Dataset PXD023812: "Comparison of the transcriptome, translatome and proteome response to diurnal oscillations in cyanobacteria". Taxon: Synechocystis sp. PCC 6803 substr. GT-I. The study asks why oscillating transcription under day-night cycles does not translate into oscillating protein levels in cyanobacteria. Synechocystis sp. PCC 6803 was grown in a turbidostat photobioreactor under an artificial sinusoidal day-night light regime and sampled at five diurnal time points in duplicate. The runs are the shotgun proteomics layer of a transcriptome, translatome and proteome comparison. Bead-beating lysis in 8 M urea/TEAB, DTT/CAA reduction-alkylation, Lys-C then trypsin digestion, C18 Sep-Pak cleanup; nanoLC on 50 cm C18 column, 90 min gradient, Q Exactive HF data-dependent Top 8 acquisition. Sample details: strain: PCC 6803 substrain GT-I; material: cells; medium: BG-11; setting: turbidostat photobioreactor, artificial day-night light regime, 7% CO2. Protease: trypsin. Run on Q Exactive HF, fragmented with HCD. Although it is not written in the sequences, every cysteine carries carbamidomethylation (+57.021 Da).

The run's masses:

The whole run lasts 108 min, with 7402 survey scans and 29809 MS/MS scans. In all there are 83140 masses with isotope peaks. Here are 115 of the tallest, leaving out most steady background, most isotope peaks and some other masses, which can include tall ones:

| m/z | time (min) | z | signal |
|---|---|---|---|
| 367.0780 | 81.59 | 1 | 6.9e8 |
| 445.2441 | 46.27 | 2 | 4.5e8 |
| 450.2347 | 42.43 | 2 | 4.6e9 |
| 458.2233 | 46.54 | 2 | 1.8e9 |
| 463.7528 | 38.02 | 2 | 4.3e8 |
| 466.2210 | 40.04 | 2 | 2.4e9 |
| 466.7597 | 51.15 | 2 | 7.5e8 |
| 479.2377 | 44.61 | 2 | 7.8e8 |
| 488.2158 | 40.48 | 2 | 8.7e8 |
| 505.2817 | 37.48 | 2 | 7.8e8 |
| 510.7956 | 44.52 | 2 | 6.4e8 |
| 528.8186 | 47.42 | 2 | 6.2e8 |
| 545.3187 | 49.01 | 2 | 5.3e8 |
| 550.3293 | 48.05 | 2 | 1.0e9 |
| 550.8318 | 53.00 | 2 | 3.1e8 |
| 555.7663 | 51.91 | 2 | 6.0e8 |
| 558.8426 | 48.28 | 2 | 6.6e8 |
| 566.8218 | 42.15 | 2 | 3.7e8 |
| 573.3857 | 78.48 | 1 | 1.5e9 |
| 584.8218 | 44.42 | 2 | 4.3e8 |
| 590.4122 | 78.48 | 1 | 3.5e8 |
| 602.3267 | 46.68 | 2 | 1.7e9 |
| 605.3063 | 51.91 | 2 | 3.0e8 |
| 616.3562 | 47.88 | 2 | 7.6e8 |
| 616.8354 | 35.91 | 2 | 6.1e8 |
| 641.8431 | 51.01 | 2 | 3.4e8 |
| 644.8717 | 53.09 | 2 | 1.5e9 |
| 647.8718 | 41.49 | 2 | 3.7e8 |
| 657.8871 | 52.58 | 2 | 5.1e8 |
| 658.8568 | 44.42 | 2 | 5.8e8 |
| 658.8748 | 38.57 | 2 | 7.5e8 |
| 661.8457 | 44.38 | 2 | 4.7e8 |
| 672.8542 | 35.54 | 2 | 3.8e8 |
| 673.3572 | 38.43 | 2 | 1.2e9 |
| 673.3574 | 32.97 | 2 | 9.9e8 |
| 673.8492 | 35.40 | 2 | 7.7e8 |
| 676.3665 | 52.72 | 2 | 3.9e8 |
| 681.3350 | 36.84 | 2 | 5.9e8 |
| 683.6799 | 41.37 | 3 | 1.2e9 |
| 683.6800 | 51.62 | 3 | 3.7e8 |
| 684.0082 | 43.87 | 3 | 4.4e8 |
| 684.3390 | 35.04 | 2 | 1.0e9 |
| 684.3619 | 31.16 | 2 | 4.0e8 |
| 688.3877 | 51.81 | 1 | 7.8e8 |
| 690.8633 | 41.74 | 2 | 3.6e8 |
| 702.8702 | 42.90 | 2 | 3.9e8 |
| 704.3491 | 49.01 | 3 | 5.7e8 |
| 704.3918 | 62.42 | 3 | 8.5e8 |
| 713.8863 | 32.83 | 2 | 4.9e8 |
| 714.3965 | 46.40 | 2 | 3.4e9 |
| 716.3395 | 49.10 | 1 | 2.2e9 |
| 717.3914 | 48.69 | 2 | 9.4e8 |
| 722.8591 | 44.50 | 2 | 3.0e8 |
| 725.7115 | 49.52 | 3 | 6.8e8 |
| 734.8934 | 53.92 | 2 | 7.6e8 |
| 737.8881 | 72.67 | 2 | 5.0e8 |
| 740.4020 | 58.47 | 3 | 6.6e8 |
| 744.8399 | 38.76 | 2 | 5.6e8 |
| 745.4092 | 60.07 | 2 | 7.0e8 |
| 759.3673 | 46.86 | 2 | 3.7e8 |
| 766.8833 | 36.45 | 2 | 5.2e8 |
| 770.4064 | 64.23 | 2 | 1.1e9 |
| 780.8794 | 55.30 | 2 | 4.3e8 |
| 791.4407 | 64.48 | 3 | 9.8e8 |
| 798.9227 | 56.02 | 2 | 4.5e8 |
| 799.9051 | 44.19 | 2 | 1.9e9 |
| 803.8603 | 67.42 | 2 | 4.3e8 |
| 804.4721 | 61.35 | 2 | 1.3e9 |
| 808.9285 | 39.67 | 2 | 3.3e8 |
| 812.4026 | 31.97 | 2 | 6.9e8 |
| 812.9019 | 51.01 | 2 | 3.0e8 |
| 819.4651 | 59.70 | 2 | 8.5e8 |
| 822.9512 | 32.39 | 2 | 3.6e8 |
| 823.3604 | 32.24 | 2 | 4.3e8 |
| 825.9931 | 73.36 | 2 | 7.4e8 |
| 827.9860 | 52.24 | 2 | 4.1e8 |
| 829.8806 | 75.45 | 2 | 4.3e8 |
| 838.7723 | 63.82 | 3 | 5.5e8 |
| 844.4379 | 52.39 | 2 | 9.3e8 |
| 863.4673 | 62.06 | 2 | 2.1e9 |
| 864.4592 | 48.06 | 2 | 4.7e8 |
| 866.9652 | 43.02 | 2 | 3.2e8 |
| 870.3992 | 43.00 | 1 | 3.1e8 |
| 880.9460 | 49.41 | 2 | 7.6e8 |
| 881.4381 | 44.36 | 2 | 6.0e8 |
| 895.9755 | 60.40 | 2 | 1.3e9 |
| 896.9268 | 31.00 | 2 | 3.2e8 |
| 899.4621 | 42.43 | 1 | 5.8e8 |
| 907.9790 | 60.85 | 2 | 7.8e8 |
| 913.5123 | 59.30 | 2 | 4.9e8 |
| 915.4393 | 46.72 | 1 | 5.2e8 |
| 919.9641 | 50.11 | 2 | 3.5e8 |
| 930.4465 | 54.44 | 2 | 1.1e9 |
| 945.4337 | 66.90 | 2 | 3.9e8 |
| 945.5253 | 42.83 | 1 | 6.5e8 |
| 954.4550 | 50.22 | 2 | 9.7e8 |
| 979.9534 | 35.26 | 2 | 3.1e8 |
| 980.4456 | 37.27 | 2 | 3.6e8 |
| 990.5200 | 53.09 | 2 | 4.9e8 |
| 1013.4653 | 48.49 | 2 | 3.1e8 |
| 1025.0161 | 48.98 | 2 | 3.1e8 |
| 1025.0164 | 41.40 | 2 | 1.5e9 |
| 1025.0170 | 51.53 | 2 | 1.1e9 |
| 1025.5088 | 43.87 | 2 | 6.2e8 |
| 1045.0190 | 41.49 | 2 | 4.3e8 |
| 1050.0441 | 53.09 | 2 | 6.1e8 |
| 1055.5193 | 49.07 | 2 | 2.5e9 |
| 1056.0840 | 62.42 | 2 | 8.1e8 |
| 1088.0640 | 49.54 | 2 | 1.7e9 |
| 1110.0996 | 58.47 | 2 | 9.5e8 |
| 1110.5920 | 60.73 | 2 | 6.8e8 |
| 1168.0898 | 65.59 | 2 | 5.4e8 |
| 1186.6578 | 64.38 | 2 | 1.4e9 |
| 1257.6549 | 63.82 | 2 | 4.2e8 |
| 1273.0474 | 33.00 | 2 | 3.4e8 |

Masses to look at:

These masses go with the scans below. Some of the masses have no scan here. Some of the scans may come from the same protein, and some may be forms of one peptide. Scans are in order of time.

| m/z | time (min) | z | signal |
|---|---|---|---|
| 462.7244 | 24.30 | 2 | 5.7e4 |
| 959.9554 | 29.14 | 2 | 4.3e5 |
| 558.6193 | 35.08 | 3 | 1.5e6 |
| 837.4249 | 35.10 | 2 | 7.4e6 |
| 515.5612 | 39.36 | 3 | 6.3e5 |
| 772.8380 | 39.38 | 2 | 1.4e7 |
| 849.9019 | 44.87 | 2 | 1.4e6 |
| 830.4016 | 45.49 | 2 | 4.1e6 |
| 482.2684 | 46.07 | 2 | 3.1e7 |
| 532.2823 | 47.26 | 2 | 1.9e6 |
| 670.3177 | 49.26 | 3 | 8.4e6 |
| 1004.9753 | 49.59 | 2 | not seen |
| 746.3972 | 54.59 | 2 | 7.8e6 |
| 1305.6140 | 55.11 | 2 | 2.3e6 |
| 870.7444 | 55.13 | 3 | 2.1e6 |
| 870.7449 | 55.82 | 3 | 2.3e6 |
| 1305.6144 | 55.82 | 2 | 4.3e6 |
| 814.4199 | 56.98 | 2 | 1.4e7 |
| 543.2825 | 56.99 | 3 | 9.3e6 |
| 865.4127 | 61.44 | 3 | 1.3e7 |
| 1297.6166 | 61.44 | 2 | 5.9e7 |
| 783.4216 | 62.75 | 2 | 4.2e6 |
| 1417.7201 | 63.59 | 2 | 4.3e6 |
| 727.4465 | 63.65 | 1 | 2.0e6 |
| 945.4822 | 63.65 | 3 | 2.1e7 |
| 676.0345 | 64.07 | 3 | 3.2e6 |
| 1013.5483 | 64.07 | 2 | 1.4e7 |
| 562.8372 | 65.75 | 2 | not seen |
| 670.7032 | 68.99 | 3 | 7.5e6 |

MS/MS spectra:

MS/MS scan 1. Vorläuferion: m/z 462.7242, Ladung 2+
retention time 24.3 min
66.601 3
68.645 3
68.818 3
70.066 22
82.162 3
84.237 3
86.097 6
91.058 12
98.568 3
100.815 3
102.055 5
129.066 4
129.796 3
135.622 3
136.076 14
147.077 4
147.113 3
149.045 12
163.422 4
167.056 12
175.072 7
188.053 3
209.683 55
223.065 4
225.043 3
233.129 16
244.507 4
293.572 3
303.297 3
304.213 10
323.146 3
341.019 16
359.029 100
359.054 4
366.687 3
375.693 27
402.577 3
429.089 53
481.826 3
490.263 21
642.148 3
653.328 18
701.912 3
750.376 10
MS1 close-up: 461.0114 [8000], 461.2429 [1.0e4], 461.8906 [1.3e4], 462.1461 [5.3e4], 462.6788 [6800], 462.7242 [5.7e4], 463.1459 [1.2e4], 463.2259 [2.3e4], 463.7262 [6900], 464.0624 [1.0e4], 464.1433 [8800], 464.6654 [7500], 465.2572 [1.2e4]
Top hit: SSPYSIDR
Probability: 0.90
Source protein: Argininosuccinate synthase (argG, P77973)
Annotation:
y6++	375.693
immonium P	70.066
y4	490.263
y5	653.328
immonium Y	136.076
y6	750.376
b2	175.072
immonium L/I	86.097
a2	147.077
y6-H2O++	366.687

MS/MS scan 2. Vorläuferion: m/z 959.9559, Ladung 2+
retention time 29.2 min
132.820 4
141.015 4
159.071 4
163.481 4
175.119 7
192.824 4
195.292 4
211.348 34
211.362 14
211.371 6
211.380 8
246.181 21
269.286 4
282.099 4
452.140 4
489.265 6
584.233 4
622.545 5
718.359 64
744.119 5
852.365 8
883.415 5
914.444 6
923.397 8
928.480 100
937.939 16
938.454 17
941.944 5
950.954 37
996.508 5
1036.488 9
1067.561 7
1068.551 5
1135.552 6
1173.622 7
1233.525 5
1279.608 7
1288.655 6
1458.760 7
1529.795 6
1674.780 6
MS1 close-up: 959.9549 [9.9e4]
Top hit: [Gln->pyro-Glu]-QTVGDRGSVIAGTGSNCTR
Probability: 0.90
Source protein: 4-hydroxy-tetrahydrodipicolinate synthase (dapA, Q55513)
Annotation:
y14++	718.359
precursor-H2O++	950.954
y10	1036.488
y8	852.365
y9	923.397
y1	175.119
y13	1279.608
b11	1067.561
y11	1135.552
b10	996.508

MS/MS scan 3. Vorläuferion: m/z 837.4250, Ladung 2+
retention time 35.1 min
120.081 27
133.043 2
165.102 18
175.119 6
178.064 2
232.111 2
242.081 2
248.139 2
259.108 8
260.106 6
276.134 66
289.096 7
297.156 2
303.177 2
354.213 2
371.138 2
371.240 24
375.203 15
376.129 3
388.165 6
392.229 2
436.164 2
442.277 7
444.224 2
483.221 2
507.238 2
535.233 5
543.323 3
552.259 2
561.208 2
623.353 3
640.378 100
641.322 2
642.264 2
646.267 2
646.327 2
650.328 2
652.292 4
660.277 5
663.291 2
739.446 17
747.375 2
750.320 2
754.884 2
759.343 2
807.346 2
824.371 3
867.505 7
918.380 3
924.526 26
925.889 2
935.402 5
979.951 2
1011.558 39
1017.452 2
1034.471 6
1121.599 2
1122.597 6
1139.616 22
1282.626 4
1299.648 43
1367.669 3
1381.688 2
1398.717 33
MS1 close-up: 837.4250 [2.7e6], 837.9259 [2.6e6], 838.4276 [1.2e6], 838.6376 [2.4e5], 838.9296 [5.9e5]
Top hit: FQVCQSGQVPTAPVR
Probability: 0.99
Source protein: Sll1380 protein (sll1380, P74162)
Annotation:
y6	640.378
b2	276.134
y12	1299.648
y10	1011.558
y13	1398.717
immonium F	120.081
y9	924.526
y3	371.240
y11	1139.616
y7	739.446
b3	375.203
b2-NH3	259.108
y4	442.277
int. CQ	289.096
y8	867.505
int. VC	260.106
y1	175.119
b9	1034.471
int. QVC	388.165
y11-NH3	1122.597
b4	535.233
b8	935.402
y12-NH3	1282.626
y5	543.323
y6-NH3	623.353
int. CQS	376.129
b8-NH3	918.380
b9-NH3	1017.452
y12++	650.328
b7	807.346
y3-NH3	354.213
a2	248.139
b6	750.320
b5	663.291
a4	507.238
y12-H2O++	641.322
int. VC-CO	232.111
immonium C(cam)	133.043
b5-NH3	646.267
y14-H2O++	754.884
y13-NH3	1381.688
y11-H2O	1121.599

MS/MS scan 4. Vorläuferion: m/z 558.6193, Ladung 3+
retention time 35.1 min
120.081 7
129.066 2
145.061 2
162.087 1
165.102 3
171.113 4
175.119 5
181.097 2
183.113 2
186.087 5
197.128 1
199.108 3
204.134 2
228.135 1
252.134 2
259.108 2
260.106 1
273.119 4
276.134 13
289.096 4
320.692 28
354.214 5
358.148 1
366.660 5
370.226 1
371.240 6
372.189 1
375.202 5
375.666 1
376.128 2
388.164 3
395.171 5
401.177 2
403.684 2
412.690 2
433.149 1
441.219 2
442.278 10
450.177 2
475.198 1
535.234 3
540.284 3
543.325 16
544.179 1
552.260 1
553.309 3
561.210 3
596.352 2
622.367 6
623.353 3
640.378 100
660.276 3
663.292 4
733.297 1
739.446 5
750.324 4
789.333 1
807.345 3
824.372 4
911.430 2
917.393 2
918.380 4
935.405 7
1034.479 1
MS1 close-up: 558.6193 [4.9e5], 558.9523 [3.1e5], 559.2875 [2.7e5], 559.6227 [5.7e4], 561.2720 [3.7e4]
The same neutral mass as scan 3, in a different charge state and at about the same time. Recurring here: that scan's b8, b9, y1, y3, y4, y5, y6 and y7.
Top hit: FQVCQSGQVPTAPVR
Probability: 0.99
Source protein: Sll1380 protein (sll1380, P74162)
Annotation:
y6	640.378
y6++	320.692
y5	543.325
b2	276.134
y4	442.278
immonium F	120.081
b8	935.405
y6-H2O	622.367
y3	371.240
int. GQ	186.087
y1	175.119
y3-NH3	354.214
b3	375.202
y7	739.446
int. QSG	273.119
int. CQ	289.096
int. PT-CO	171.113
b8-NH3	918.380
b6	750.324
b5	663.292
y6-NH3	623.353
b7	807.345
b4	535.234
int. PT	199.108
int. QVC	388.164
int. PT-H2O	181.097
int. SG	145.061
int. QSGQ	401.177
b2-NH3	259.108
int. CQS	376.128
b8-H2O	917.393
int. SGQV	372.189
int. VP	197.128
b6-NH3	733.297
int. VC	260.106
b7-H2O	789.333
int. VCQS	475.198
int. QV	228.135
y7++	370.226
int. CQSG	433.149
b9	1034.479

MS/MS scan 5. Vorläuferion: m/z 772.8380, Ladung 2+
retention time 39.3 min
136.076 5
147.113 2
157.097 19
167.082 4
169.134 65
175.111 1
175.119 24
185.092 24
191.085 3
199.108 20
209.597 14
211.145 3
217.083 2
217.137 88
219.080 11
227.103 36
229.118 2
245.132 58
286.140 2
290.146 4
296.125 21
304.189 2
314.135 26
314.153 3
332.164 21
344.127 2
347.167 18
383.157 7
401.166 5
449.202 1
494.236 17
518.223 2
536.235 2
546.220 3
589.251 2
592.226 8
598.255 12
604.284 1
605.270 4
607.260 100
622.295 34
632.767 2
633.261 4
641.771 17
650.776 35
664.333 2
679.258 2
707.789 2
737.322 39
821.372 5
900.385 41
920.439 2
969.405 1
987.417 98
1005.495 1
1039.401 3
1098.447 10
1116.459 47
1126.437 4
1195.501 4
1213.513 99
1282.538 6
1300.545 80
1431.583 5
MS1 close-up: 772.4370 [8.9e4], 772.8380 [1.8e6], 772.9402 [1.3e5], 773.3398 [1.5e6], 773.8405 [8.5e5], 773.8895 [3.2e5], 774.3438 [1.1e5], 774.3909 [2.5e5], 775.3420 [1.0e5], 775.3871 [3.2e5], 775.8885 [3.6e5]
Top hit: LMSPESYDQFGDR
Probability: 0.99
Source protein: Sll1380 protein (sll1380, P74162)
Annotation:
y10++	607.260
y10	1213.513
y8	987.417
a2	217.137
y11	1300.545
b2	245.132
y9	1116.459
y7	900.385
y6	737.322
int. PE	227.103
y11++	650.776
y5	622.295
int. SPE	314.135
y1	175.119
int. SP	185.092
b3	332.164
int. SPE-H2O	296.125
int. PE-CO	199.108
int. SP-CO	157.097
y3	347.167
y4	494.236
y11-H2O++	641.771
y10-H2O++	598.255
int. MS	219.080
y9-H2O	1098.447
int. PESYD	592.226
y11-H2O	1282.538
y12	1431.583
immonium Y	136.076
int. SPES	401.166
int. SP-H2O	167.082
y5-NH3	605.270
y2	290.146
y10-H2O	1195.501
b3-H2O	314.153
int. MS-CO	191.085
y12-NH3++	707.789
int. ES	217.083
y8-H2O	969.405
y5-H2O	604.284

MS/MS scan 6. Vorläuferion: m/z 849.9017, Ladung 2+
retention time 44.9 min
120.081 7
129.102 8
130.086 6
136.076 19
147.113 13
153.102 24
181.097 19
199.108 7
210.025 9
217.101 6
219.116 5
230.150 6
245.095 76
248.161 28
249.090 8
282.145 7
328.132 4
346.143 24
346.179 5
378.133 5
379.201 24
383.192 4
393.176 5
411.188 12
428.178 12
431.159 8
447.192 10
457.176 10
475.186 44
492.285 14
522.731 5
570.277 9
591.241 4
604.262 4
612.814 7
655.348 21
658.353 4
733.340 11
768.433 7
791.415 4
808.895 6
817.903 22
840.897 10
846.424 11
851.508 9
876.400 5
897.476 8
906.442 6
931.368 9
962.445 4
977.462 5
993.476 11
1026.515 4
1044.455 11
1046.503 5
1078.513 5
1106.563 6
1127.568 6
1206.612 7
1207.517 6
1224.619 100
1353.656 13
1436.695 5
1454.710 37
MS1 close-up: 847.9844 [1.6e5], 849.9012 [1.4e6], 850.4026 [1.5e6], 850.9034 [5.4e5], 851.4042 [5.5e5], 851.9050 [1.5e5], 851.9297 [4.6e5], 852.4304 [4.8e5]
Top hit: PM[Oxidation]TEPTEEIYLMTK
Probability: 0.99
Source protein: Argininosuccinate synthase (argG, P77973)
Annotation:
y10	1224.619
b2	245.095
b4	475.186
y12	1454.710
y2	248.161
b3	346.143
y3	379.201
precursor-CH4SO++	817.903
y5	655.348
b2-CH4SO	181.097
immonium Y	136.076
y4	492.285
y1	147.113
y11	1353.656
b4-CH4SO	411.188
int. PTEEIY	733.340
b9	1044.455
b4-H2O	457.176
precursor-H2O++	840.897
a4	447.192
int. PTEEI	570.277
b8	931.368
int. M[Oxidation]T	249.090
y1-H2O	129.102
y7	897.476
int. PT	199.108
y6	768.433
y10-H2O	1206.612
y10++	612.814
b3-CH4SO	282.145
y9	1127.568
a2	217.101
b10	1207.517
y1-NH3	130.086
y2-H2O	230.150
int. LMT	346.179
y12-H2O	1436.695
int. M[Oxidation]TE	378.133
y8	1026.515
b3-H2O	328.132

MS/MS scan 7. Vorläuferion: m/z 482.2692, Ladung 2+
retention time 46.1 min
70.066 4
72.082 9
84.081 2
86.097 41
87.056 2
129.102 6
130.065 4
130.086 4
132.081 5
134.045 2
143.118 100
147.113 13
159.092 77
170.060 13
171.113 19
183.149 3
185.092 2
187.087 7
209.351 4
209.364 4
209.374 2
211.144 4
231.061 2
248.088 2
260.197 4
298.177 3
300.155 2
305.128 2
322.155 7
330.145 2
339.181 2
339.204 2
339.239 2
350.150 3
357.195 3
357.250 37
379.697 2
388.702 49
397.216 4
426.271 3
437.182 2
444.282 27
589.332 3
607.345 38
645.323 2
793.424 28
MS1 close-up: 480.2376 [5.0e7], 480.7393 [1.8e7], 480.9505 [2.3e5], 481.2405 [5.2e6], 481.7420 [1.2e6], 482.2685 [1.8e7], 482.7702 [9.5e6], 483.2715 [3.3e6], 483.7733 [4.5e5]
Top hit: GLWYSPLK
Probability: 0.99
Source protein: Argininosuccinate synthase (argG, P77973)
Annotation:
a2	143.118
immonium W	159.092
y6-NH3++	388.702
immonium L/I	86.097
y5	607.345
y3	357.250
y6	793.424
y4	444.282
b2	171.113
y1	147.113
int. WY-CO	322.155
y1-H2O	129.102
y6++	397.216
int. PL	211.144
y1-NH3	130.086
y2	260.197
immonium P	70.066
y4-H2O	426.271
y5-H2O	589.332
int. PL-CO	183.149
int. WY	350.150
b3	357.195
int. SPL	298.177
immonium K-NH3	84.081
y3-H2O	339.239
int. SP	185.092
int. WYS	437.182
b3-H2O	339.181

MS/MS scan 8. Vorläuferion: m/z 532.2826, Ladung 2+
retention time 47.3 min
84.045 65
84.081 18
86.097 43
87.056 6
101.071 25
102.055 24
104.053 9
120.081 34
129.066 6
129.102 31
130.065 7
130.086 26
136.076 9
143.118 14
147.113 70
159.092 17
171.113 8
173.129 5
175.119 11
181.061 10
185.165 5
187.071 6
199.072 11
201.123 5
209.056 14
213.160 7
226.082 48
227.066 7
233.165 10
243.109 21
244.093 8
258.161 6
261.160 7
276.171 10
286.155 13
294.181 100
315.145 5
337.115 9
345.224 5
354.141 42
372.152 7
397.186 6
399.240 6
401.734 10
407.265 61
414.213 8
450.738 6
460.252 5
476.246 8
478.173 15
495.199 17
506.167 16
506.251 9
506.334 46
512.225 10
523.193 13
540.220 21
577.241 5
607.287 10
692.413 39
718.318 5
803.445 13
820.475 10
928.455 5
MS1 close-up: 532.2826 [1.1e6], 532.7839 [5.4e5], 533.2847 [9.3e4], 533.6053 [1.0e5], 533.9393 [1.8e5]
Top hit: ENQWVIFK
Probability: 0.99
Source protein: Sll1380 protein (sll1380, P74162)
Annotation:
y2	294.181
y1	147.113
immonium E-H2O	84.045
y3	407.265
b2-H2O	226.082
y4	506.334
immonium L/I	86.097
b3-H2O	354.141
y5	692.413
immonium F	120.081
y1-H2O	129.102
y1-NH3	130.086
immonium Q	101.071
a1	102.055
b4-H2O	540.220
int. NQ	243.109
immonium K-NH3	84.081
immonium W	159.092
int. WV	286.155
y6-NH3	803.445
int. IF-CO	233.165
y2-H2O	276.171
y6	820.475
b2	244.093
int. QWV	414.213
b2-NH3	227.066
b3	372.152
int. VI	213.160
int. IF	261.160
int. WVI	399.240
int. WV-CO	258.161
immonium N	87.056
int. QW	315.145
int. VI-CO	185.165

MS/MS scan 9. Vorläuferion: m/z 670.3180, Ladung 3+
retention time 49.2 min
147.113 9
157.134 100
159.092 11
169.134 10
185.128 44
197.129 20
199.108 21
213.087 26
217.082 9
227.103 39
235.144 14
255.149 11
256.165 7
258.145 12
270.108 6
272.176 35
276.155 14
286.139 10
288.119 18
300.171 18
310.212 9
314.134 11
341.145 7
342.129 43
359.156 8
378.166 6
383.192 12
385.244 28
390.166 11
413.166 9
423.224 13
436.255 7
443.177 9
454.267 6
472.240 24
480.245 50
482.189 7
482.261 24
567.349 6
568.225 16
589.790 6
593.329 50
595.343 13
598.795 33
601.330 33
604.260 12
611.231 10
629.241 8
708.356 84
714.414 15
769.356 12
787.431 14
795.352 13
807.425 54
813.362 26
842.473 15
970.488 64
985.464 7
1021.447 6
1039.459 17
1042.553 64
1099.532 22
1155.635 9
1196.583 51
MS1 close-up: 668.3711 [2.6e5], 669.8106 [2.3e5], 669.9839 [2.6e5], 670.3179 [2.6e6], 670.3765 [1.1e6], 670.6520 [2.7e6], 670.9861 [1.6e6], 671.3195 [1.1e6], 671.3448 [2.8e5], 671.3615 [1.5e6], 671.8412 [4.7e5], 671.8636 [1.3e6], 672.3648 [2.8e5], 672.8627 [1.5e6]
Top hit: AIADTPDEPEYVDIGFEK
Probability: 0.99
Source protein: Argininosuccinate synthase (argG, P77973)
Annotation:
a2	157.134
y6	708.356
y8	970.488
y7	807.425
y10	1196.583
y4	480.245
y5	593.329
b2	185.128
int. PDE	342.129
int. EP	227.103
y10++	598.795
b8	813.362
int. PD	213.087
b5	472.240
y9	1099.532
int. TP	199.108
int. ADT	288.119
b10	1039.459
int. PDEPE	568.225
y2	276.155
b8-H2O	795.352
y3	423.224
y13++	769.356
y2-H2O	258.145
int. PEYVD	604.260
int. DTP	314.134
int. PEY	390.166
int. DIG	286.139
int. DT	217.082
int. TPDE	443.177
y1	147.113
b3	256.165
b10-H2O	1021.447
y10-H2O++	589.790
int. YVD	378.166
int. ADT-H2O	270.108

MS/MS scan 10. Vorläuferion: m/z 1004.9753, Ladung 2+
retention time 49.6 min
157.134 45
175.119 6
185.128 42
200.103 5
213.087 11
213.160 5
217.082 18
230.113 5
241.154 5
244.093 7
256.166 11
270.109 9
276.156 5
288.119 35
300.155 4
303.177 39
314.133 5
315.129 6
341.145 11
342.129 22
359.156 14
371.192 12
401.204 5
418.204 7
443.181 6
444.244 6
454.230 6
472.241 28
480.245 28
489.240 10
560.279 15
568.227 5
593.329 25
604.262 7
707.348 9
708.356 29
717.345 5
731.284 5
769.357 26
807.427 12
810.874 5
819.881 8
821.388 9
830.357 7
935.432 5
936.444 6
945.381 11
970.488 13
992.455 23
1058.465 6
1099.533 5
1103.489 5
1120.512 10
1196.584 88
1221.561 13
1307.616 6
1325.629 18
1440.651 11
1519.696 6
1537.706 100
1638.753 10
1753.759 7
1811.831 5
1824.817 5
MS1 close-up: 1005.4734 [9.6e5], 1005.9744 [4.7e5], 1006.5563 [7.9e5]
The same neutral mass as scan 9, in a different charge state and at about the same time. Shared peaks include scan 9's y4, y5, y6, y7, y8, y9, y10 and y13++.
Top hit: AIADTPDEPEYVDIGFEK
Probability: 0.99
Source protein: Argininosuccinate synthase (argG, P77973)
Annotation:
y13	1537.706
y10	1196.584
a2	157.134
b2	185.128
int. ADT	288.119
y6	708.356
y4	480.245
b5	472.241
y13++	769.357
y5	593.329
int. PDE	342.129
int. DT	217.082
y11	1325.629
y8	970.488
y7	807.427
b4	371.192
y12	1440.651
b3	256.166
int. PD	213.087
y14	1638.753
int. ADT-H2O	270.109
y14++	819.881
int. PEYVD	604.262
b5-H2O	454.230
y11-H2O	1307.616
a5	444.244
int. TPDE	443.181
y13-H2O	1519.696
y2	276.156
int. IADT	401.204
y9	1099.533
y14-H2O++	810.874
int. DTP	314.133
int. PDEPE	568.227
y16	1824.817
int. PDEPEY	731.284
int. PEYVDI	717.345
int. IAD	300.155

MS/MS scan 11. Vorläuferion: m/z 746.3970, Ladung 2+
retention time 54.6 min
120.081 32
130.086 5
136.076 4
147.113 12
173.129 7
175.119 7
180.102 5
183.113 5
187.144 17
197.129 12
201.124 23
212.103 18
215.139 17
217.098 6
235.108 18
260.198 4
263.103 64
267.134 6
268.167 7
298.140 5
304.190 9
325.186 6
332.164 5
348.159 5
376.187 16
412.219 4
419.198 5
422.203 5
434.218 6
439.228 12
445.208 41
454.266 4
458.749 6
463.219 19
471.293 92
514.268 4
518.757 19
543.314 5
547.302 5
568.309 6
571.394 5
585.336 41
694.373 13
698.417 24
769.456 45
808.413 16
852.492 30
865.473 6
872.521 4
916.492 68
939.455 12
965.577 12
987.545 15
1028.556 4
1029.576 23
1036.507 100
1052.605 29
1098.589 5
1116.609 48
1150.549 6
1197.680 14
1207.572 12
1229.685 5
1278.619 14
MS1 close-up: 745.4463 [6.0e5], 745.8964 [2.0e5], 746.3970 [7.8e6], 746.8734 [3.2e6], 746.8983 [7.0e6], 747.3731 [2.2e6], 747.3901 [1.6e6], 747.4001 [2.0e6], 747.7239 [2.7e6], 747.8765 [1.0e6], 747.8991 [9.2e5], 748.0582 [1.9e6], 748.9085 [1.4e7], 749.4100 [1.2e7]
Top hit: FDISIM[Oxidation]ALNPNLK
Probability: 0.99
Source protein: Argininosuccinate synthase (argG, P77973)
Annotation:
y4	471.293
y8	916.492
b2	263.103
y10	1116.609
y7	769.456
b4-H2O	445.208
y5	585.336
immonium F	120.081
y8-CH4SO	852.492
y10-CH4SO	1052.605
y6	698.417
int. IS	201.124
y9	1029.576
b4	463.219
a2	235.108
int. NP	212.103
b3	376.187
y1	147.113
int. LNPN	439.228
y9-CH4SO	965.577
int. IS-CO	173.129
int. LNP	325.186
y5-NH3	568.309
y8++	458.749
int. IS-H2O	183.113
y11	1229.685
int. SIM[Oxidation]A	419.198
int. SIM[Oxidation]	348.159
int. IM[Oxidation]A	332.164
y10-H2O	1098.589
y1-NH3	130.086
y4-NH3	454.266
y2	260.198
Probable second peptide in the scan: LTAGNPMNFLGMAR (2+), giving y1 175.119, b2 215.139, y4 434.218, y5 547.302, y6 694.373, y7 808.413, y8 939.455, y9 1036.507, y10 1150.549, y11 1207.572

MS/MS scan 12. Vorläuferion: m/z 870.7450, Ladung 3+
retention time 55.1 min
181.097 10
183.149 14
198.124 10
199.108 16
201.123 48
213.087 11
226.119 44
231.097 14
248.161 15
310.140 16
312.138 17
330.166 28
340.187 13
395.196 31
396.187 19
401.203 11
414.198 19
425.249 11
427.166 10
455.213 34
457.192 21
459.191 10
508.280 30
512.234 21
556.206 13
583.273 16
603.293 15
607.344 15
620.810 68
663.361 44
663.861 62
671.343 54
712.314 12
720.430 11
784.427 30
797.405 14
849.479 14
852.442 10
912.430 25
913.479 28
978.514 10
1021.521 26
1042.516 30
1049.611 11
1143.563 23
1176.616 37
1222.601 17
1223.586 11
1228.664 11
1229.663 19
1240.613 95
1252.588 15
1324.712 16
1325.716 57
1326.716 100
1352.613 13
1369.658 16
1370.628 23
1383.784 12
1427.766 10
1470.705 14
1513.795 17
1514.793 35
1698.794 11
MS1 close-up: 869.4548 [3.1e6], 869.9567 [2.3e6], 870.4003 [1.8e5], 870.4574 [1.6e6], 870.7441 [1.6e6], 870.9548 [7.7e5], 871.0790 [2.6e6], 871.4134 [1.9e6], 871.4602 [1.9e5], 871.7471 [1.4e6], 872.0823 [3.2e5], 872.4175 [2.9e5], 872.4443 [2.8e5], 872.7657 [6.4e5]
Top hit: SIEAGPLEDPMTEPTEEIYLM[Oxidation]TK
Probability: 0.99
Source protein: Argininosuccinate synthase (argG, P77973)
Annotation:
y10	1240.613
y10++	620.810
y5	671.343
b2	201.123
int. AGP	226.119
y10-CH4SO	1176.616
int. PLED	455.213
y3	395.196
y6	784.427
y4	508.280
y8	1042.516
b3	330.166
b9	912.430
y9	1143.563
int. EPTE	457.192
y10-H2O	1222.601
int. PT	199.108
y11	1369.658
y5-CH4SO	607.344
y2	248.161
y12	1470.705
int. TE	231.097
b8	797.405
int. PLE	340.187
b13-H2O	1352.613
b4	401.203
y10-NH3	1223.586
y14	1698.794
y6-CH4SO	720.430
int. DP	213.087
y8-CH4SO	978.514
int. PMTE	459.191
int. PT-H2O	181.097

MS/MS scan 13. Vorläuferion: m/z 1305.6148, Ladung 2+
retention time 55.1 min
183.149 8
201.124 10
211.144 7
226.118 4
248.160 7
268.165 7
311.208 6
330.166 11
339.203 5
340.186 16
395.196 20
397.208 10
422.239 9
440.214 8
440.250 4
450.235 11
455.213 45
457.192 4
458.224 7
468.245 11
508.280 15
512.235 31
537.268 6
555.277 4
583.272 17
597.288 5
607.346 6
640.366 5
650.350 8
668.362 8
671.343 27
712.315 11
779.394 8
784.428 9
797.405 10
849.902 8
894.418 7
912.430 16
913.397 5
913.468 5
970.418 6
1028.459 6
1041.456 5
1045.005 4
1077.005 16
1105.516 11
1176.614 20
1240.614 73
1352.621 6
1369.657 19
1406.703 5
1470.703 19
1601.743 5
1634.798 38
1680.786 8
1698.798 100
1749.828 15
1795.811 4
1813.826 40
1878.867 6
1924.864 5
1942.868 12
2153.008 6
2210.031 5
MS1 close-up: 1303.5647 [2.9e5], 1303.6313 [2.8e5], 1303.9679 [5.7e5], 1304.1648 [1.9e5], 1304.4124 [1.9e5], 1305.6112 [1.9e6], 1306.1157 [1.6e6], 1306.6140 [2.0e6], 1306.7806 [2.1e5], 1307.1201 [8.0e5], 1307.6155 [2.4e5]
Same neutral mass as scan 12, in a different charge state and at about the same time. The peaks in common include scan 12's y3, y4, y5, y6, y10, y11, y12 and y14.
Top hit: SIEAGPLEDPMTEPTEEIYLM[Oxidation]TK
Probability: 0.99
Source protein: Argininosuccinate synthase (argG, P77973)
Annotation:
y14	1698.798
y10	1240.614
int. PLED	455.213
y15	1813.826
y14-CH4SO	1634.798
y5	671.343
y3	395.196
y10-CH4SO	1176.614
y11	1369.657
y12	1470.703
y18++	1077.005
b9	912.430
int. PLE	340.186
y4	508.280
y15-CH4SO	1749.828
y16	1942.868
b3	330.166
y19++	1105.516
b8	797.405
b2	201.124
int. GPLE	397.208
y6	784.428
y14-H2O	1680.786
b8-H2O	779.394
y14++	849.902
b7-H2O	650.350
b5-H2O	440.214
int. PL-CO	183.149
b7	668.362
int. PL	211.144
b9-H2O	894.418
y2	248.160
int. GPL	268.165
b5	458.224
y16-CH4SO	1878.867
b6-H2O	537.268
y5-CH4SO	607.346
y18	2153.008
y12-CH4SO	1406.703
y13	1601.743
y7	913.468
y16-H2O	1924.864
int. AGPL	339.203
a7	640.366
y19	2210.031
b6	555.277
int. AGP	226.118
int. EPTE	457.192
y15-H2O	1795.811
y18-CH4SO++	1045.005

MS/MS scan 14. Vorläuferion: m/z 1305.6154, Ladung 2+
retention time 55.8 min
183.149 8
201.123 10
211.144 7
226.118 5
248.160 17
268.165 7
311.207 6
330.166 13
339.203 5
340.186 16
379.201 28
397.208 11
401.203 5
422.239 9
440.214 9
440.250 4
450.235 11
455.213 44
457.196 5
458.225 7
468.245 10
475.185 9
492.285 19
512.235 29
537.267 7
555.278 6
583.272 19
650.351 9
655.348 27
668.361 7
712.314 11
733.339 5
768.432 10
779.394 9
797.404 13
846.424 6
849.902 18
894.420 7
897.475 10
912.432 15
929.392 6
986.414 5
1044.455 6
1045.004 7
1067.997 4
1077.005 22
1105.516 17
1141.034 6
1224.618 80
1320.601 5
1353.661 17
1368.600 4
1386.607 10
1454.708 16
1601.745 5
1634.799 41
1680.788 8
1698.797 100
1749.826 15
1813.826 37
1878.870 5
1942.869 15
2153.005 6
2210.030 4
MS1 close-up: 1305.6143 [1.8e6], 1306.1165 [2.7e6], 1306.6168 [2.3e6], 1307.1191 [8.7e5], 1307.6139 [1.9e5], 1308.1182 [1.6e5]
Same precursor as scan 13. A modification may sit on another residue here, which would move the fragments between the two sites. Recurring here: that scan's y14, y14++, y15, y16, y18, y18++, y19 and y19++.
Top hit: SIEAGPLEDPM[Oxidation]TEPTEEIYLMTK
Probability: 0.99
Source protein: Argininosuccinate synthase (argG, P77973)
Annotation:
y14	1698.797
y10	1224.618
int. PLED	455.213
y14-CH4SO	1634.799
y15	1813.826
y3	379.201
y5	655.348
y18++	1077.005
y4	492.285
y14++	849.902
y2	248.160
y11	1353.661
y19++	1105.516
y12	1454.708
int. PLE	340.186
y15-CH4SO	1749.826
b9	912.432
y16	1942.869
b3	330.166
b8	797.404
int. GPLE	397.208
b2	201.123
y6	768.432
y7	897.475
b13	1386.607
b5-H2O	440.214
b8-H2O	779.394
b7-H2O	650.351
int. PM[Oxidation]TE	475.185
y14-H2O	1680.788
int. PL-CO	183.149
b7	668.361
int. GPL	268.165
b9-H2O	894.420
b6-H2O	537.267
int. PL	211.144
b5	458.225
y18-CH4SO++	1045.004
y18	2153.005
y20++	1141.034
b6	555.278
int. PTEEIY	733.339
int. EPTE	457.196
b4	401.203
y13	1601.745
int. AGPL	339.203
int. AGP	226.118
y16-CH4SO	1878.870
b13-H2O	1368.600
y18-H2O++	1067.997
y19	2210.030

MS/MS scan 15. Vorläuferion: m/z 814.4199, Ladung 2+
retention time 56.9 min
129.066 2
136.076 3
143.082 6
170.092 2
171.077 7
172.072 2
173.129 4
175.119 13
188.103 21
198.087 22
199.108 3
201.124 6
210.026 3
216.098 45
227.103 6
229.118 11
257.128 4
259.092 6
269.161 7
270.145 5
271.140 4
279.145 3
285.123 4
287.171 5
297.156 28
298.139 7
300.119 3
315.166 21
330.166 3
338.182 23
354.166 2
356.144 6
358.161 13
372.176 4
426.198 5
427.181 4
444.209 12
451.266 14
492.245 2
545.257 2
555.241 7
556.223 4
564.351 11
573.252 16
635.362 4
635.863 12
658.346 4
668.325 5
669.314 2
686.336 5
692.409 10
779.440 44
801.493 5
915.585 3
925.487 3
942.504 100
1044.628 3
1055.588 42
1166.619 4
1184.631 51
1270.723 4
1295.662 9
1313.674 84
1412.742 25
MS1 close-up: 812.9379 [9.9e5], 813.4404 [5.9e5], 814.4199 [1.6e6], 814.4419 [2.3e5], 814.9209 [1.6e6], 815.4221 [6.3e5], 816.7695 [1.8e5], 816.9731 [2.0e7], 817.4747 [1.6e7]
Top hit: NTVEEIYSQLIYR
Probability: 0.99
Source protein: Argininosuccinate synthase (argG, P77973)
Annotation:
y7	942.504
y10	1313.674
y9	1184.631
b2	216.098
y6	779.440
y8	1055.588
b3-H2O	297.156
y11	1412.742
y2	338.182
b2-H2O	198.087
b3	315.166
a2	188.103
b5	573.252
y3	451.266
int. VEE	358.161
y1	175.119
b4	444.209
int. VE	229.118
y4	564.351
y5	692.409
y10-H2O	1295.662
b5-H2O	555.241
b3-NH3	298.139
int. TV	201.124
int. EE	259.092
b4-H2O	426.198
b6-H2O	668.325
a3	287.171
b6	686.336
b5-NH3	556.223
y9-H2O	1166.619
int. TV-CO	173.129
int. EEI	372.176
b4-NH3	427.181
immonium Y	136.076
int. TVE	330.166
int. EEI-H2O	354.166
a5	545.257
b6-NH3	669.314
int. IYSQ	492.245

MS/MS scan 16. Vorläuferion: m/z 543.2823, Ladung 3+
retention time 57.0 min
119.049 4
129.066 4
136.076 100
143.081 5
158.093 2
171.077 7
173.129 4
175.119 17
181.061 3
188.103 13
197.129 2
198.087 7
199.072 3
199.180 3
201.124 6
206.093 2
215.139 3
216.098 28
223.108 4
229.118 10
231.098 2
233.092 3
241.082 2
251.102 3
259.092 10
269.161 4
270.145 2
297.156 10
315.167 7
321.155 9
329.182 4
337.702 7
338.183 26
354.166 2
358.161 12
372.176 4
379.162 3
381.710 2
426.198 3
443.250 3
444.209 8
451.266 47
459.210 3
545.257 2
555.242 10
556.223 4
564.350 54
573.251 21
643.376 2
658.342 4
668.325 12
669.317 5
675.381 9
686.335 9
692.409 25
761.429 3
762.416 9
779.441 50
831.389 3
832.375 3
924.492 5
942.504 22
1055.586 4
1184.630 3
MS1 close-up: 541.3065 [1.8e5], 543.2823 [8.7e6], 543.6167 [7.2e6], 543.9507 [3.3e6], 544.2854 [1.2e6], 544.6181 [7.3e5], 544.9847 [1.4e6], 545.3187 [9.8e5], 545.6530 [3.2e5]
The same neutral mass as scan 15, at another charge and at about the same time. The peaks in common include that scan's y2, y3, y4, y5, y6, y7, y8 and y9.
Top hit: NTVEEIYSQLIYR
Probability: 0.99
Source protein: Argininosuccinate synthase (argG, P77973)
Annotation:
immonium Y	136.076
y4	564.350
y6	779.441
y3	451.266
b2	216.098
y2	338.183
y5	692.409
y7	942.504
b5	573.251
y1	175.119
a2	188.103
b6-H2O	668.325
int. VEE	358.161
b5-H2O	555.242
int. EE	259.092
int. VE	229.118
b3-H2O	297.156
y5-NH3	675.381
b6	686.335
y2-NH3	321.155
y6-NH3	762.416
b4	444.209
b2-H2O	198.087
b3	315.167
int. TV	201.124
y7-H2O	924.492
b5-NH3	556.223
int. EEI	372.176
a6	658.342
int. SQL	329.182
int. TV-CO	173.129
y8	1055.586
int. YS-CO	223.108
y9	1184.630
b4-H2O	426.198
y6-H2O	761.429
int. YS	251.102
b7-NH3	832.375
int. YS-H2O	233.092
b2-NH3	199.072
int. YSQ	379.162
int. TVEE	459.210
b7-H2O	831.389
y1-NH3	158.093
a5	545.257
int. EEI-H2O	354.166
int. EE-H2O	241.082
y6-NH3++	381.710
int. EE-CO	231.098

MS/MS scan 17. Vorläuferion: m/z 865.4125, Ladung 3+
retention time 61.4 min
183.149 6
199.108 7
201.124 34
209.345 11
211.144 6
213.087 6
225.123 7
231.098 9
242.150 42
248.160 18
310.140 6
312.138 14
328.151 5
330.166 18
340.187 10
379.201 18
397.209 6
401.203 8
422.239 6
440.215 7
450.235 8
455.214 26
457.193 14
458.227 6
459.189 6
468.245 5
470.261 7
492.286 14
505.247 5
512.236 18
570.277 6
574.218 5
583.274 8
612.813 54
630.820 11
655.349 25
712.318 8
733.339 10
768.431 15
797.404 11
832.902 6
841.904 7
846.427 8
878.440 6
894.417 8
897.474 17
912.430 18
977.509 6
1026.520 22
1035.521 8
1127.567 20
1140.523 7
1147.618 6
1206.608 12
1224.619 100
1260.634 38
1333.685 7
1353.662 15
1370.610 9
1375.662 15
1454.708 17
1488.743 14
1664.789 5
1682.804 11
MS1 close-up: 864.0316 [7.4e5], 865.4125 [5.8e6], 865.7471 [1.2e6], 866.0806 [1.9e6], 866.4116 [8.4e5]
Relative to scan 12, the neutral mass is about 16.00 Da lighter. Shared peaks include that scan's b2, b3, b4, b8, b9 and y2. Moved by the same mass: scan 12's y3 to 379.201, y4 to 492.286, y5 to 655.349, y6 to 768.431, y8 to 1026.520.
Top hit: SIEAGPLEDPMTEPTEEIYLMTK
Probability: 0.99
Source protein: Argininosuccinate synthase (argG, P77973)
Annotation:
y10	1224.619
y10++	612.813
b2	201.124
int. PLED	455.214
y5	655.349
y8	1026.520
y9	1127.567
b3	330.166
b9	912.430
y2	248.160
y3	379.201
y12	1454.708
y7	897.474
y6	768.431
y11	1353.662
int. EPTE	457.193
y4	492.286
y10-H2O	1206.608
y14	1682.804
b8	797.404
int. PLE	340.187
int. PTEEIY	733.339
b13	1370.610
int. TE	231.098
b9-H2O	894.417
b4	401.203
int. PT	199.108
b11	1140.523
b5-H2O	440.215
y14++	841.904
int. TEP-H2O	310.140
int. PTEEI	570.277
y14-H2O++	832.902
int. PL-CO	183.149
int. DP	213.087
b5	458.227
int. PL	211.144
int. PMTE	459.189
int. GPLE	397.209
int. TEP	328.151
y14-H2O	1664.789
y8-NH3++	505.247
Probable second peptide in the scan: LQIDPQMMAELAEIK (2+), giving b2 242.150, b4 470.261, y9 1035.521, y11 1260.634, y12 1375.662, y13 1488.743

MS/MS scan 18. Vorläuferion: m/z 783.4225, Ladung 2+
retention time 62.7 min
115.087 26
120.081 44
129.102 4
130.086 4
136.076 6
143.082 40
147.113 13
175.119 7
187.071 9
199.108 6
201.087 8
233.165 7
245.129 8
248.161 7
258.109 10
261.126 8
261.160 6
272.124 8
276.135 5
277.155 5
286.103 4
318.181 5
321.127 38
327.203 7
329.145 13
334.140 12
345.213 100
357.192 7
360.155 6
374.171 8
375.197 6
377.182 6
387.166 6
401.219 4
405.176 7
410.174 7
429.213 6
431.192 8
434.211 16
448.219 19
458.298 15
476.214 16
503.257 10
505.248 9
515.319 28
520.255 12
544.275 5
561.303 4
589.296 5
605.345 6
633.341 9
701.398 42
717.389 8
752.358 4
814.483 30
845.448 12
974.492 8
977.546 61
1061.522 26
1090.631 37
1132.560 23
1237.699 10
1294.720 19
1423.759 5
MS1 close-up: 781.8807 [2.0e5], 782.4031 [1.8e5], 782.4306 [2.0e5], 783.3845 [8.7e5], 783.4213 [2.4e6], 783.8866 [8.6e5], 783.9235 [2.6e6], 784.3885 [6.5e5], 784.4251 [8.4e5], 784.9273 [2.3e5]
Top hit: AAEGFIYIWGLPTK
Probability: 0.99
Source protein: Argininosuccinate synthase (argG, P77973)
Annotation:
y3	345.213
y8	977.546
immonium F	120.081
y6	701.398
b2	143.082
y9	1090.631
y7	814.483
y5	515.319
a2	115.087
y11	1294.720
a5	448.219
b5	476.214
y4	458.298
y1	147.113
b4	329.145
int. YIWG	520.255
int. EGF	334.140
int. AEG	258.109
y10	1237.699
int. EG	187.071
int. AE	201.087
b3	272.124
y3-H2O	327.203
int. AEGF	405.176
int. IWG	357.192
y2	248.161
int. FI-CO	233.165
immonium Y	136.076
int. PT	199.108
int. FI	261.160
int. GFI	318.181
y12	1423.759
int. IY	277.155
b6	589.296
b7	752.358
y1-NH3	130.086
y1-H2O	129.102
a6	561.303

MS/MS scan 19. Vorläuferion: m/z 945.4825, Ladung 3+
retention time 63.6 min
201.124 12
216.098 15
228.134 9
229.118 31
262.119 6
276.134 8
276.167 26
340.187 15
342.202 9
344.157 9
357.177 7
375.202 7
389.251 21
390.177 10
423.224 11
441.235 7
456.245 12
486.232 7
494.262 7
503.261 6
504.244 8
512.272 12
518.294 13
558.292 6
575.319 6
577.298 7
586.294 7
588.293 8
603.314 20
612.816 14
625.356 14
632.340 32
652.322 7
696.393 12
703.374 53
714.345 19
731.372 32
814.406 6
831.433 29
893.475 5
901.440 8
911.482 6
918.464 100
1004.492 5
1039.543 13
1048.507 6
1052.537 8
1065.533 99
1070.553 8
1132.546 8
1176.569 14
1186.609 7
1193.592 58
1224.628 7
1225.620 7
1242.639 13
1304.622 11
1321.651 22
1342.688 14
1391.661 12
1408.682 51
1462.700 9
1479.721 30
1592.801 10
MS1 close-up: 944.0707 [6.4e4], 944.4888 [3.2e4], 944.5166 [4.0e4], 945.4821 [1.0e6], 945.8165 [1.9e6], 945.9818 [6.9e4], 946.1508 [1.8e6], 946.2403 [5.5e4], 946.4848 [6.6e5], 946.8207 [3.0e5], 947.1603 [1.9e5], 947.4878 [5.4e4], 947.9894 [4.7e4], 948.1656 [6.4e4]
Top hit: VELNFQPLETALASQQFSQANEITR
Probability: 0.99
Source protein: Sll1380 protein (sll1380, P74162)
Annotation:
y8	918.464
y9	1065.533
y10	1193.592
y6	703.374
y12	1408.682
y5	632.340
b6	731.372
b2	229.118
y13	1479.721
y7	831.433
y2	276.167
y11	1321.651
y3	389.251
b5	603.314
b6-NH3	714.345
int. PLE	340.187
int. SQ	216.098
int. PLETAL	625.356
y10-NH3	1176.569
y4	518.294
b11	1242.639
int. PLETA	512.272
a2	201.124
b4	456.245
y12-NH3	1391.661
y11-NH3	1304.622
int. NFQ	390.177
y14	1592.801
int. LN	228.134
y13-NH3	1462.700
int. SQQ	344.157
b3	342.202
y8-NH3	901.440
int. FQ	276.134
b9	1070.553
y10-H2O++	588.293
int. ELNF	504.244
y19++	1052.537
b11-NH3	1225.620
int. ELN	357.177
int. LNF	375.202
b11-H2O	1224.628
y11-H2O++	652.322
int. PLET	441.235
y7-NH3	814.406
y9-NH3	1048.507
int. LNFQ	503.261
int. NF	262.119
a5	575.319

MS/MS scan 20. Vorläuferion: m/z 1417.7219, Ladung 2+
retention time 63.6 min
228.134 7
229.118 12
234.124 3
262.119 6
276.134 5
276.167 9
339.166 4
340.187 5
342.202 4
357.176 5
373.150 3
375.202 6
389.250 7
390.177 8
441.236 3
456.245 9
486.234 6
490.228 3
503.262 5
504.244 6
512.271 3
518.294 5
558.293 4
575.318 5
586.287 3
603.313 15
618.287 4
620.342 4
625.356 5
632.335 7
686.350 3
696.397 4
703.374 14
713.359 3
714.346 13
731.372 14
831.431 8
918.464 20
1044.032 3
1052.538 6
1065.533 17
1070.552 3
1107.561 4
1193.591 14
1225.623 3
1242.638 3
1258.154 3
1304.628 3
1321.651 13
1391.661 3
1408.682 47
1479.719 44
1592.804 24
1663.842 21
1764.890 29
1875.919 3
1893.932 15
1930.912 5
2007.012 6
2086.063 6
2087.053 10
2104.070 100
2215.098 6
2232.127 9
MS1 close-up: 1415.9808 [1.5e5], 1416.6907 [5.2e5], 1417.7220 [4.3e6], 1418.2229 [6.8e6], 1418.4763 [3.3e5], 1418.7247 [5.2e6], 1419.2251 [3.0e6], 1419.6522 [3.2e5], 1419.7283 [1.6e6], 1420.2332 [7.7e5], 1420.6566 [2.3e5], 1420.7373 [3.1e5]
The same neutral mass as scan 19, at another charge and at about the same time. Shared peaks include that scan's y8, y9, y10, y11, y12, y13, y14 and y19++.
Top hit: VELNFQPLETALASQQFSQANEITR
Probability: 0.99
Source protein: Sll1380 protein (sll1380, P74162)
Annotation:
y19	2104.070
y12	1408.682
y13	1479.719
y16	1764.890
y14	1592.804
y15	1663.842
y8	918.464
y9	1065.533
b5	603.313
y17	1893.932
y10	1193.591
y6	703.374
b6	731.372
y11	1321.651
b6-NH3	714.346
b2	229.118
y19-NH3	2087.053
b4	456.245
y20	2232.127
y2	276.167
int. NFQ	390.177
y7	831.431
y5	632.335
int. LN	228.134
y3	389.250
int. ELNF	504.244
y19-H2O	2086.063
y19++	1052.538
y18	2007.012
y20-NH3	2215.098
int. NF	262.119
int. LNF	375.202
int. PLETAL	625.356
int. PLE	340.187
int. ELN	357.176
int. LNFQ	503.262
a5	575.318
int. FQ	276.134
y4	518.294
b3	342.202
int. ELN-H2O	339.166
y20-H2O++	1107.561
int. PLETA	512.271
b6-H2O	713.359
b5-NH3	586.287
y19-NH3++	1044.032
y11-NH3	1304.628
y6-NH3	686.350
y17-H2O	1875.919
int. NF-CO	234.124
int. PLET	441.236
b11	1242.638
y12-NH3	1391.661
b9	1070.552

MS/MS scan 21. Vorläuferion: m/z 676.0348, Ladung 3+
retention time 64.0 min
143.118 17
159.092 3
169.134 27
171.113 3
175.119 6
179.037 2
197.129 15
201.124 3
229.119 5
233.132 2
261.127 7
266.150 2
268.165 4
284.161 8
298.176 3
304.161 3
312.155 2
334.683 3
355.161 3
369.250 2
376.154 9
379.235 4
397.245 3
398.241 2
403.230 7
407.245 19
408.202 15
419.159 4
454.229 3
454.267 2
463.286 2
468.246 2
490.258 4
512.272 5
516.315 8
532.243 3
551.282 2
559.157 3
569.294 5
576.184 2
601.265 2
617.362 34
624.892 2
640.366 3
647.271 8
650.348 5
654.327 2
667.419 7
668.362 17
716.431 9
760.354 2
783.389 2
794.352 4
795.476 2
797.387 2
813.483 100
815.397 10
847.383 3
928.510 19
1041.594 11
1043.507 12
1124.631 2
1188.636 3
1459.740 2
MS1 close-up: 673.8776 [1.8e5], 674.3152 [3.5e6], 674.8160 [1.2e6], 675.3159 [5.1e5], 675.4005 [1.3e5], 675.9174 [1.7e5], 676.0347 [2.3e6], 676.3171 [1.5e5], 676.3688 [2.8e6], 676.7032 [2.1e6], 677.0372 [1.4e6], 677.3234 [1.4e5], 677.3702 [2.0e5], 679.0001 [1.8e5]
Top hit: GIPVSLN[Deamidated]GVM[Oxidation]LDPVTLVER
Probability: 0.95
Source protein: Argininosuccinate synthase (argG, P77973)
Annotation:
y7	813.483
y5	617.362
int. PV-CO	169.134
y8	928.510
y7++	407.245
a2	143.118
int. PV	197.129
y9	1041.594
int. M[Oxidation]LD	376.154
y6	716.431
int. PVS	284.161
y4	516.315
y3	403.230
int. M[Oxidation]L	261.127
y1	175.119
int. PVSLN[Deamidated]G	569.294
int. LN[Deamidated]	229.119
int. PVSLN[Deamidated]	512.272
int. N[Deamidated]GVM[Oxidation]	419.159
b3	268.165
y2	304.161
y10	1188.636
b2	171.113
int. PVT	298.176
int. IPVS	397.245
int. SL	201.124
int. PVS-H2O	266.150
int. M[Oxidation]L-CO	233.132
int. DPV	312.155
y10-CH4SO	1124.631
b5	454.267
y7-H2O++	398.241
y13	1459.740
y7-H2O	795.476

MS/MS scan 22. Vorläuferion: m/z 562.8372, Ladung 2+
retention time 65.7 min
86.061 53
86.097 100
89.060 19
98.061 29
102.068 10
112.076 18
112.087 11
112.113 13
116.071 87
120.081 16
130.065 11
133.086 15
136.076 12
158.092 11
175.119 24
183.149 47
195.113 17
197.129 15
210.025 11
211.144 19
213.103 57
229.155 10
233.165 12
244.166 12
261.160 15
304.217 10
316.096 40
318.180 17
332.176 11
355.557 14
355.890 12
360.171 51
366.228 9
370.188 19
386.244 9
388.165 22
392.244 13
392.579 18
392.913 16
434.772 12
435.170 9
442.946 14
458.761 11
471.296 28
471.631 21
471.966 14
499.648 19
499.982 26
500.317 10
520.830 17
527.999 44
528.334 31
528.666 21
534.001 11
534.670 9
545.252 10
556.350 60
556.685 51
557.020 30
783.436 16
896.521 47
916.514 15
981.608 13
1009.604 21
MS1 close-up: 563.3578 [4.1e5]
Top hit: DVLRDLALLP
Probability: 0.90
Source protein: 4-hydroxy-tetrahydrodipicolinate synthase (dapA, Q55513)
Annotation:
immonium L/I	86.097
y1	116.071
b8	896.521
y1-H2O	98.061
b9	1009.604
y2-H2O	211.144
b7	783.436
a9	981.608
immonium R-NH3	112.087
y2	229.155

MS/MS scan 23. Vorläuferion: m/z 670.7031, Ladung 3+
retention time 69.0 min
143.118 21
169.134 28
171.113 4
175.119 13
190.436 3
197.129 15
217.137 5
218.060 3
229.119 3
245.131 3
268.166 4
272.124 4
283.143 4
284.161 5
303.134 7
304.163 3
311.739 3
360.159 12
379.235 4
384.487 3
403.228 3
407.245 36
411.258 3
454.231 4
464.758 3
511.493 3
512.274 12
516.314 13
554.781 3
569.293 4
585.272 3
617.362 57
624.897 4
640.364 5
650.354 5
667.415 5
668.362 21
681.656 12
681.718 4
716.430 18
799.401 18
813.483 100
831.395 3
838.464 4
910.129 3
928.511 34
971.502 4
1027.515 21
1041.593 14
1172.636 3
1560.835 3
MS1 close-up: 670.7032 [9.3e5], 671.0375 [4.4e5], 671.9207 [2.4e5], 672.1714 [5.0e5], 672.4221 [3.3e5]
Relative to scan 21, the neutral mass is about 16.00 Da lighter. Recurring here: scan 21's y3, y4, y5, y6, y7, y7++, y8 and y9. Moved by the same mass: that scan's y10 to 1172.636.
Top hit: GIPVSLN[Deamidated]GVMLDPVTLVER
Probability: 0.90
Source protein: Argininosuccinate synthase (argG, P77973)
Annotation:
y7	813.483
y5	617.362
y7++	407.245
y8	928.511
int. PV-CO	169.134
a2	143.118
y6	716.430
int. PV	197.129
y9	1041.593
y4	516.314
y1	175.119
int. MLD	360.159
int. PVSLN[Deamidated]	512.274
int. ML-CO	217.137
int. PVS	284.161
int. N[Deamidated]GV	272.124
b9	838.464
int. PVSLN[Deamidated]G	569.293
b2	171.113
b3	268.166
y10	1172.636
y8++	464.758
y2	304.163
int. ML	245.131
int. LN[Deamidated]	229.119
int. PVTL	411.258
y3	403.228

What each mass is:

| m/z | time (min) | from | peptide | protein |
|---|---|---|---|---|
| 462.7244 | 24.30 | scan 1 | SSPYSIDR | argG |
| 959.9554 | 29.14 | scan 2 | [Gln->pyro-Glu]-QTVGDRGSVIAGTGSNCTR | dapA |
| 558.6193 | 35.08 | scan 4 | FQVCQSGQVPTAPVR | Sll1380 protein (P74162) |
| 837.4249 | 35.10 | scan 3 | FQVCQSGQVPTAPVR | Sll1380 protein (P74162) |
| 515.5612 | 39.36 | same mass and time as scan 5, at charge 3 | LMSPESYDQFGDR | Sll1380 protein (P74162) |
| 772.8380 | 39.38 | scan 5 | LMSPESYDQFGDR | Sll1380 protein (P74162) |
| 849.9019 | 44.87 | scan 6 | PM[Oxidation]TEPTEEIYLMTK | argG |
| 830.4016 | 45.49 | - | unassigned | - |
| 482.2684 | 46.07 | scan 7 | GLWYSPLK | argG |
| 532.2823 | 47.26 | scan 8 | ENQWVIFK | Sll1380 protein (P74162) |
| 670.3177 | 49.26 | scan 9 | AIADTPDEPEYVDIGFEK | argG |
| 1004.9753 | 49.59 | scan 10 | AIADTPDEPEYVDIGFEK | argG |
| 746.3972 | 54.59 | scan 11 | FDISIM[Oxidation]ALNPNLK | argG |
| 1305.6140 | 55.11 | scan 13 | SIEAGPLEDPMTEPTEEIYLM[Oxidation]TK | argG |
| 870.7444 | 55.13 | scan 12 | SIEAGPLEDPMTEPTEEIYLM[Oxidation]TK | argG |
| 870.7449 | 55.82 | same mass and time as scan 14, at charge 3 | SIEAGPLEDPM[Oxidation]TEPTEEIYLMTK | argG |
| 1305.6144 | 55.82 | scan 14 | SIEAGPLEDPM[Oxidation]TEPTEEIYLMTK | argG |
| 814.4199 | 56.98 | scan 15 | NTVEEIYSQLIYR | argG |
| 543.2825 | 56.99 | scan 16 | NTVEEIYSQLIYR | argG |
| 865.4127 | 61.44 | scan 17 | SIEAGPLEDPMTEPTEEIYLMTK | argG |
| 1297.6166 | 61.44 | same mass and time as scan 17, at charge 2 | SIEAGPLEDPMTEPTEEIYLMTK | argG |
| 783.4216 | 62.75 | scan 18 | AAEGFIYIWGLPTK | argG |
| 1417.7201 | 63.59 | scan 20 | VELNFQPLETALASQQFSQANEITR | Sll1380 protein (P74162) |
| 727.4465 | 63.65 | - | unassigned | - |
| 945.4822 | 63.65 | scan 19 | VELNFQPLETALASQQFSQANEITR | Sll1380 protein (P74162) |
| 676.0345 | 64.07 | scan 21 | GIPVSLN[Deamidated]GVM[Oxidation]LDPVTLVER | argG |
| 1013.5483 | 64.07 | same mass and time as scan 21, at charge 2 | GIPVSLN[Deamidated]GVM[Oxidation]LDPVTLVER | argG |
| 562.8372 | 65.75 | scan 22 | DVLRDLALLP | dapA |
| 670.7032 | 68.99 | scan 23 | GIPVSLN[Deamidated]GVMLDPVTLVER | argG |

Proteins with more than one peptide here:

- Scans 1, 6, 7, 9, 10, 11, 12, 13, 14, 15, 16, 17, 18, 21 and 23: 9 peptides of Argininosuccinate synthase (argG, P77973). These scans cover residues 130-142, 173-180, 186-245, 303-323 and 379-392 of its 400 residues.
- Scans 2 and 22: 2 peptides of 4-hydroxy-tetrahydrodipicolinate synthase (dapA, Q55513). These scans cover residues 73-91 and 292-301 of its 301 residues.
- Scans 3, 4, 5, 8, 19 and 20: 4 peptides of Sll1380 protein (sll1380, P74162). These scans cover residues 46-70, 132-144, 150-157 and 194-208 of its 214 residues.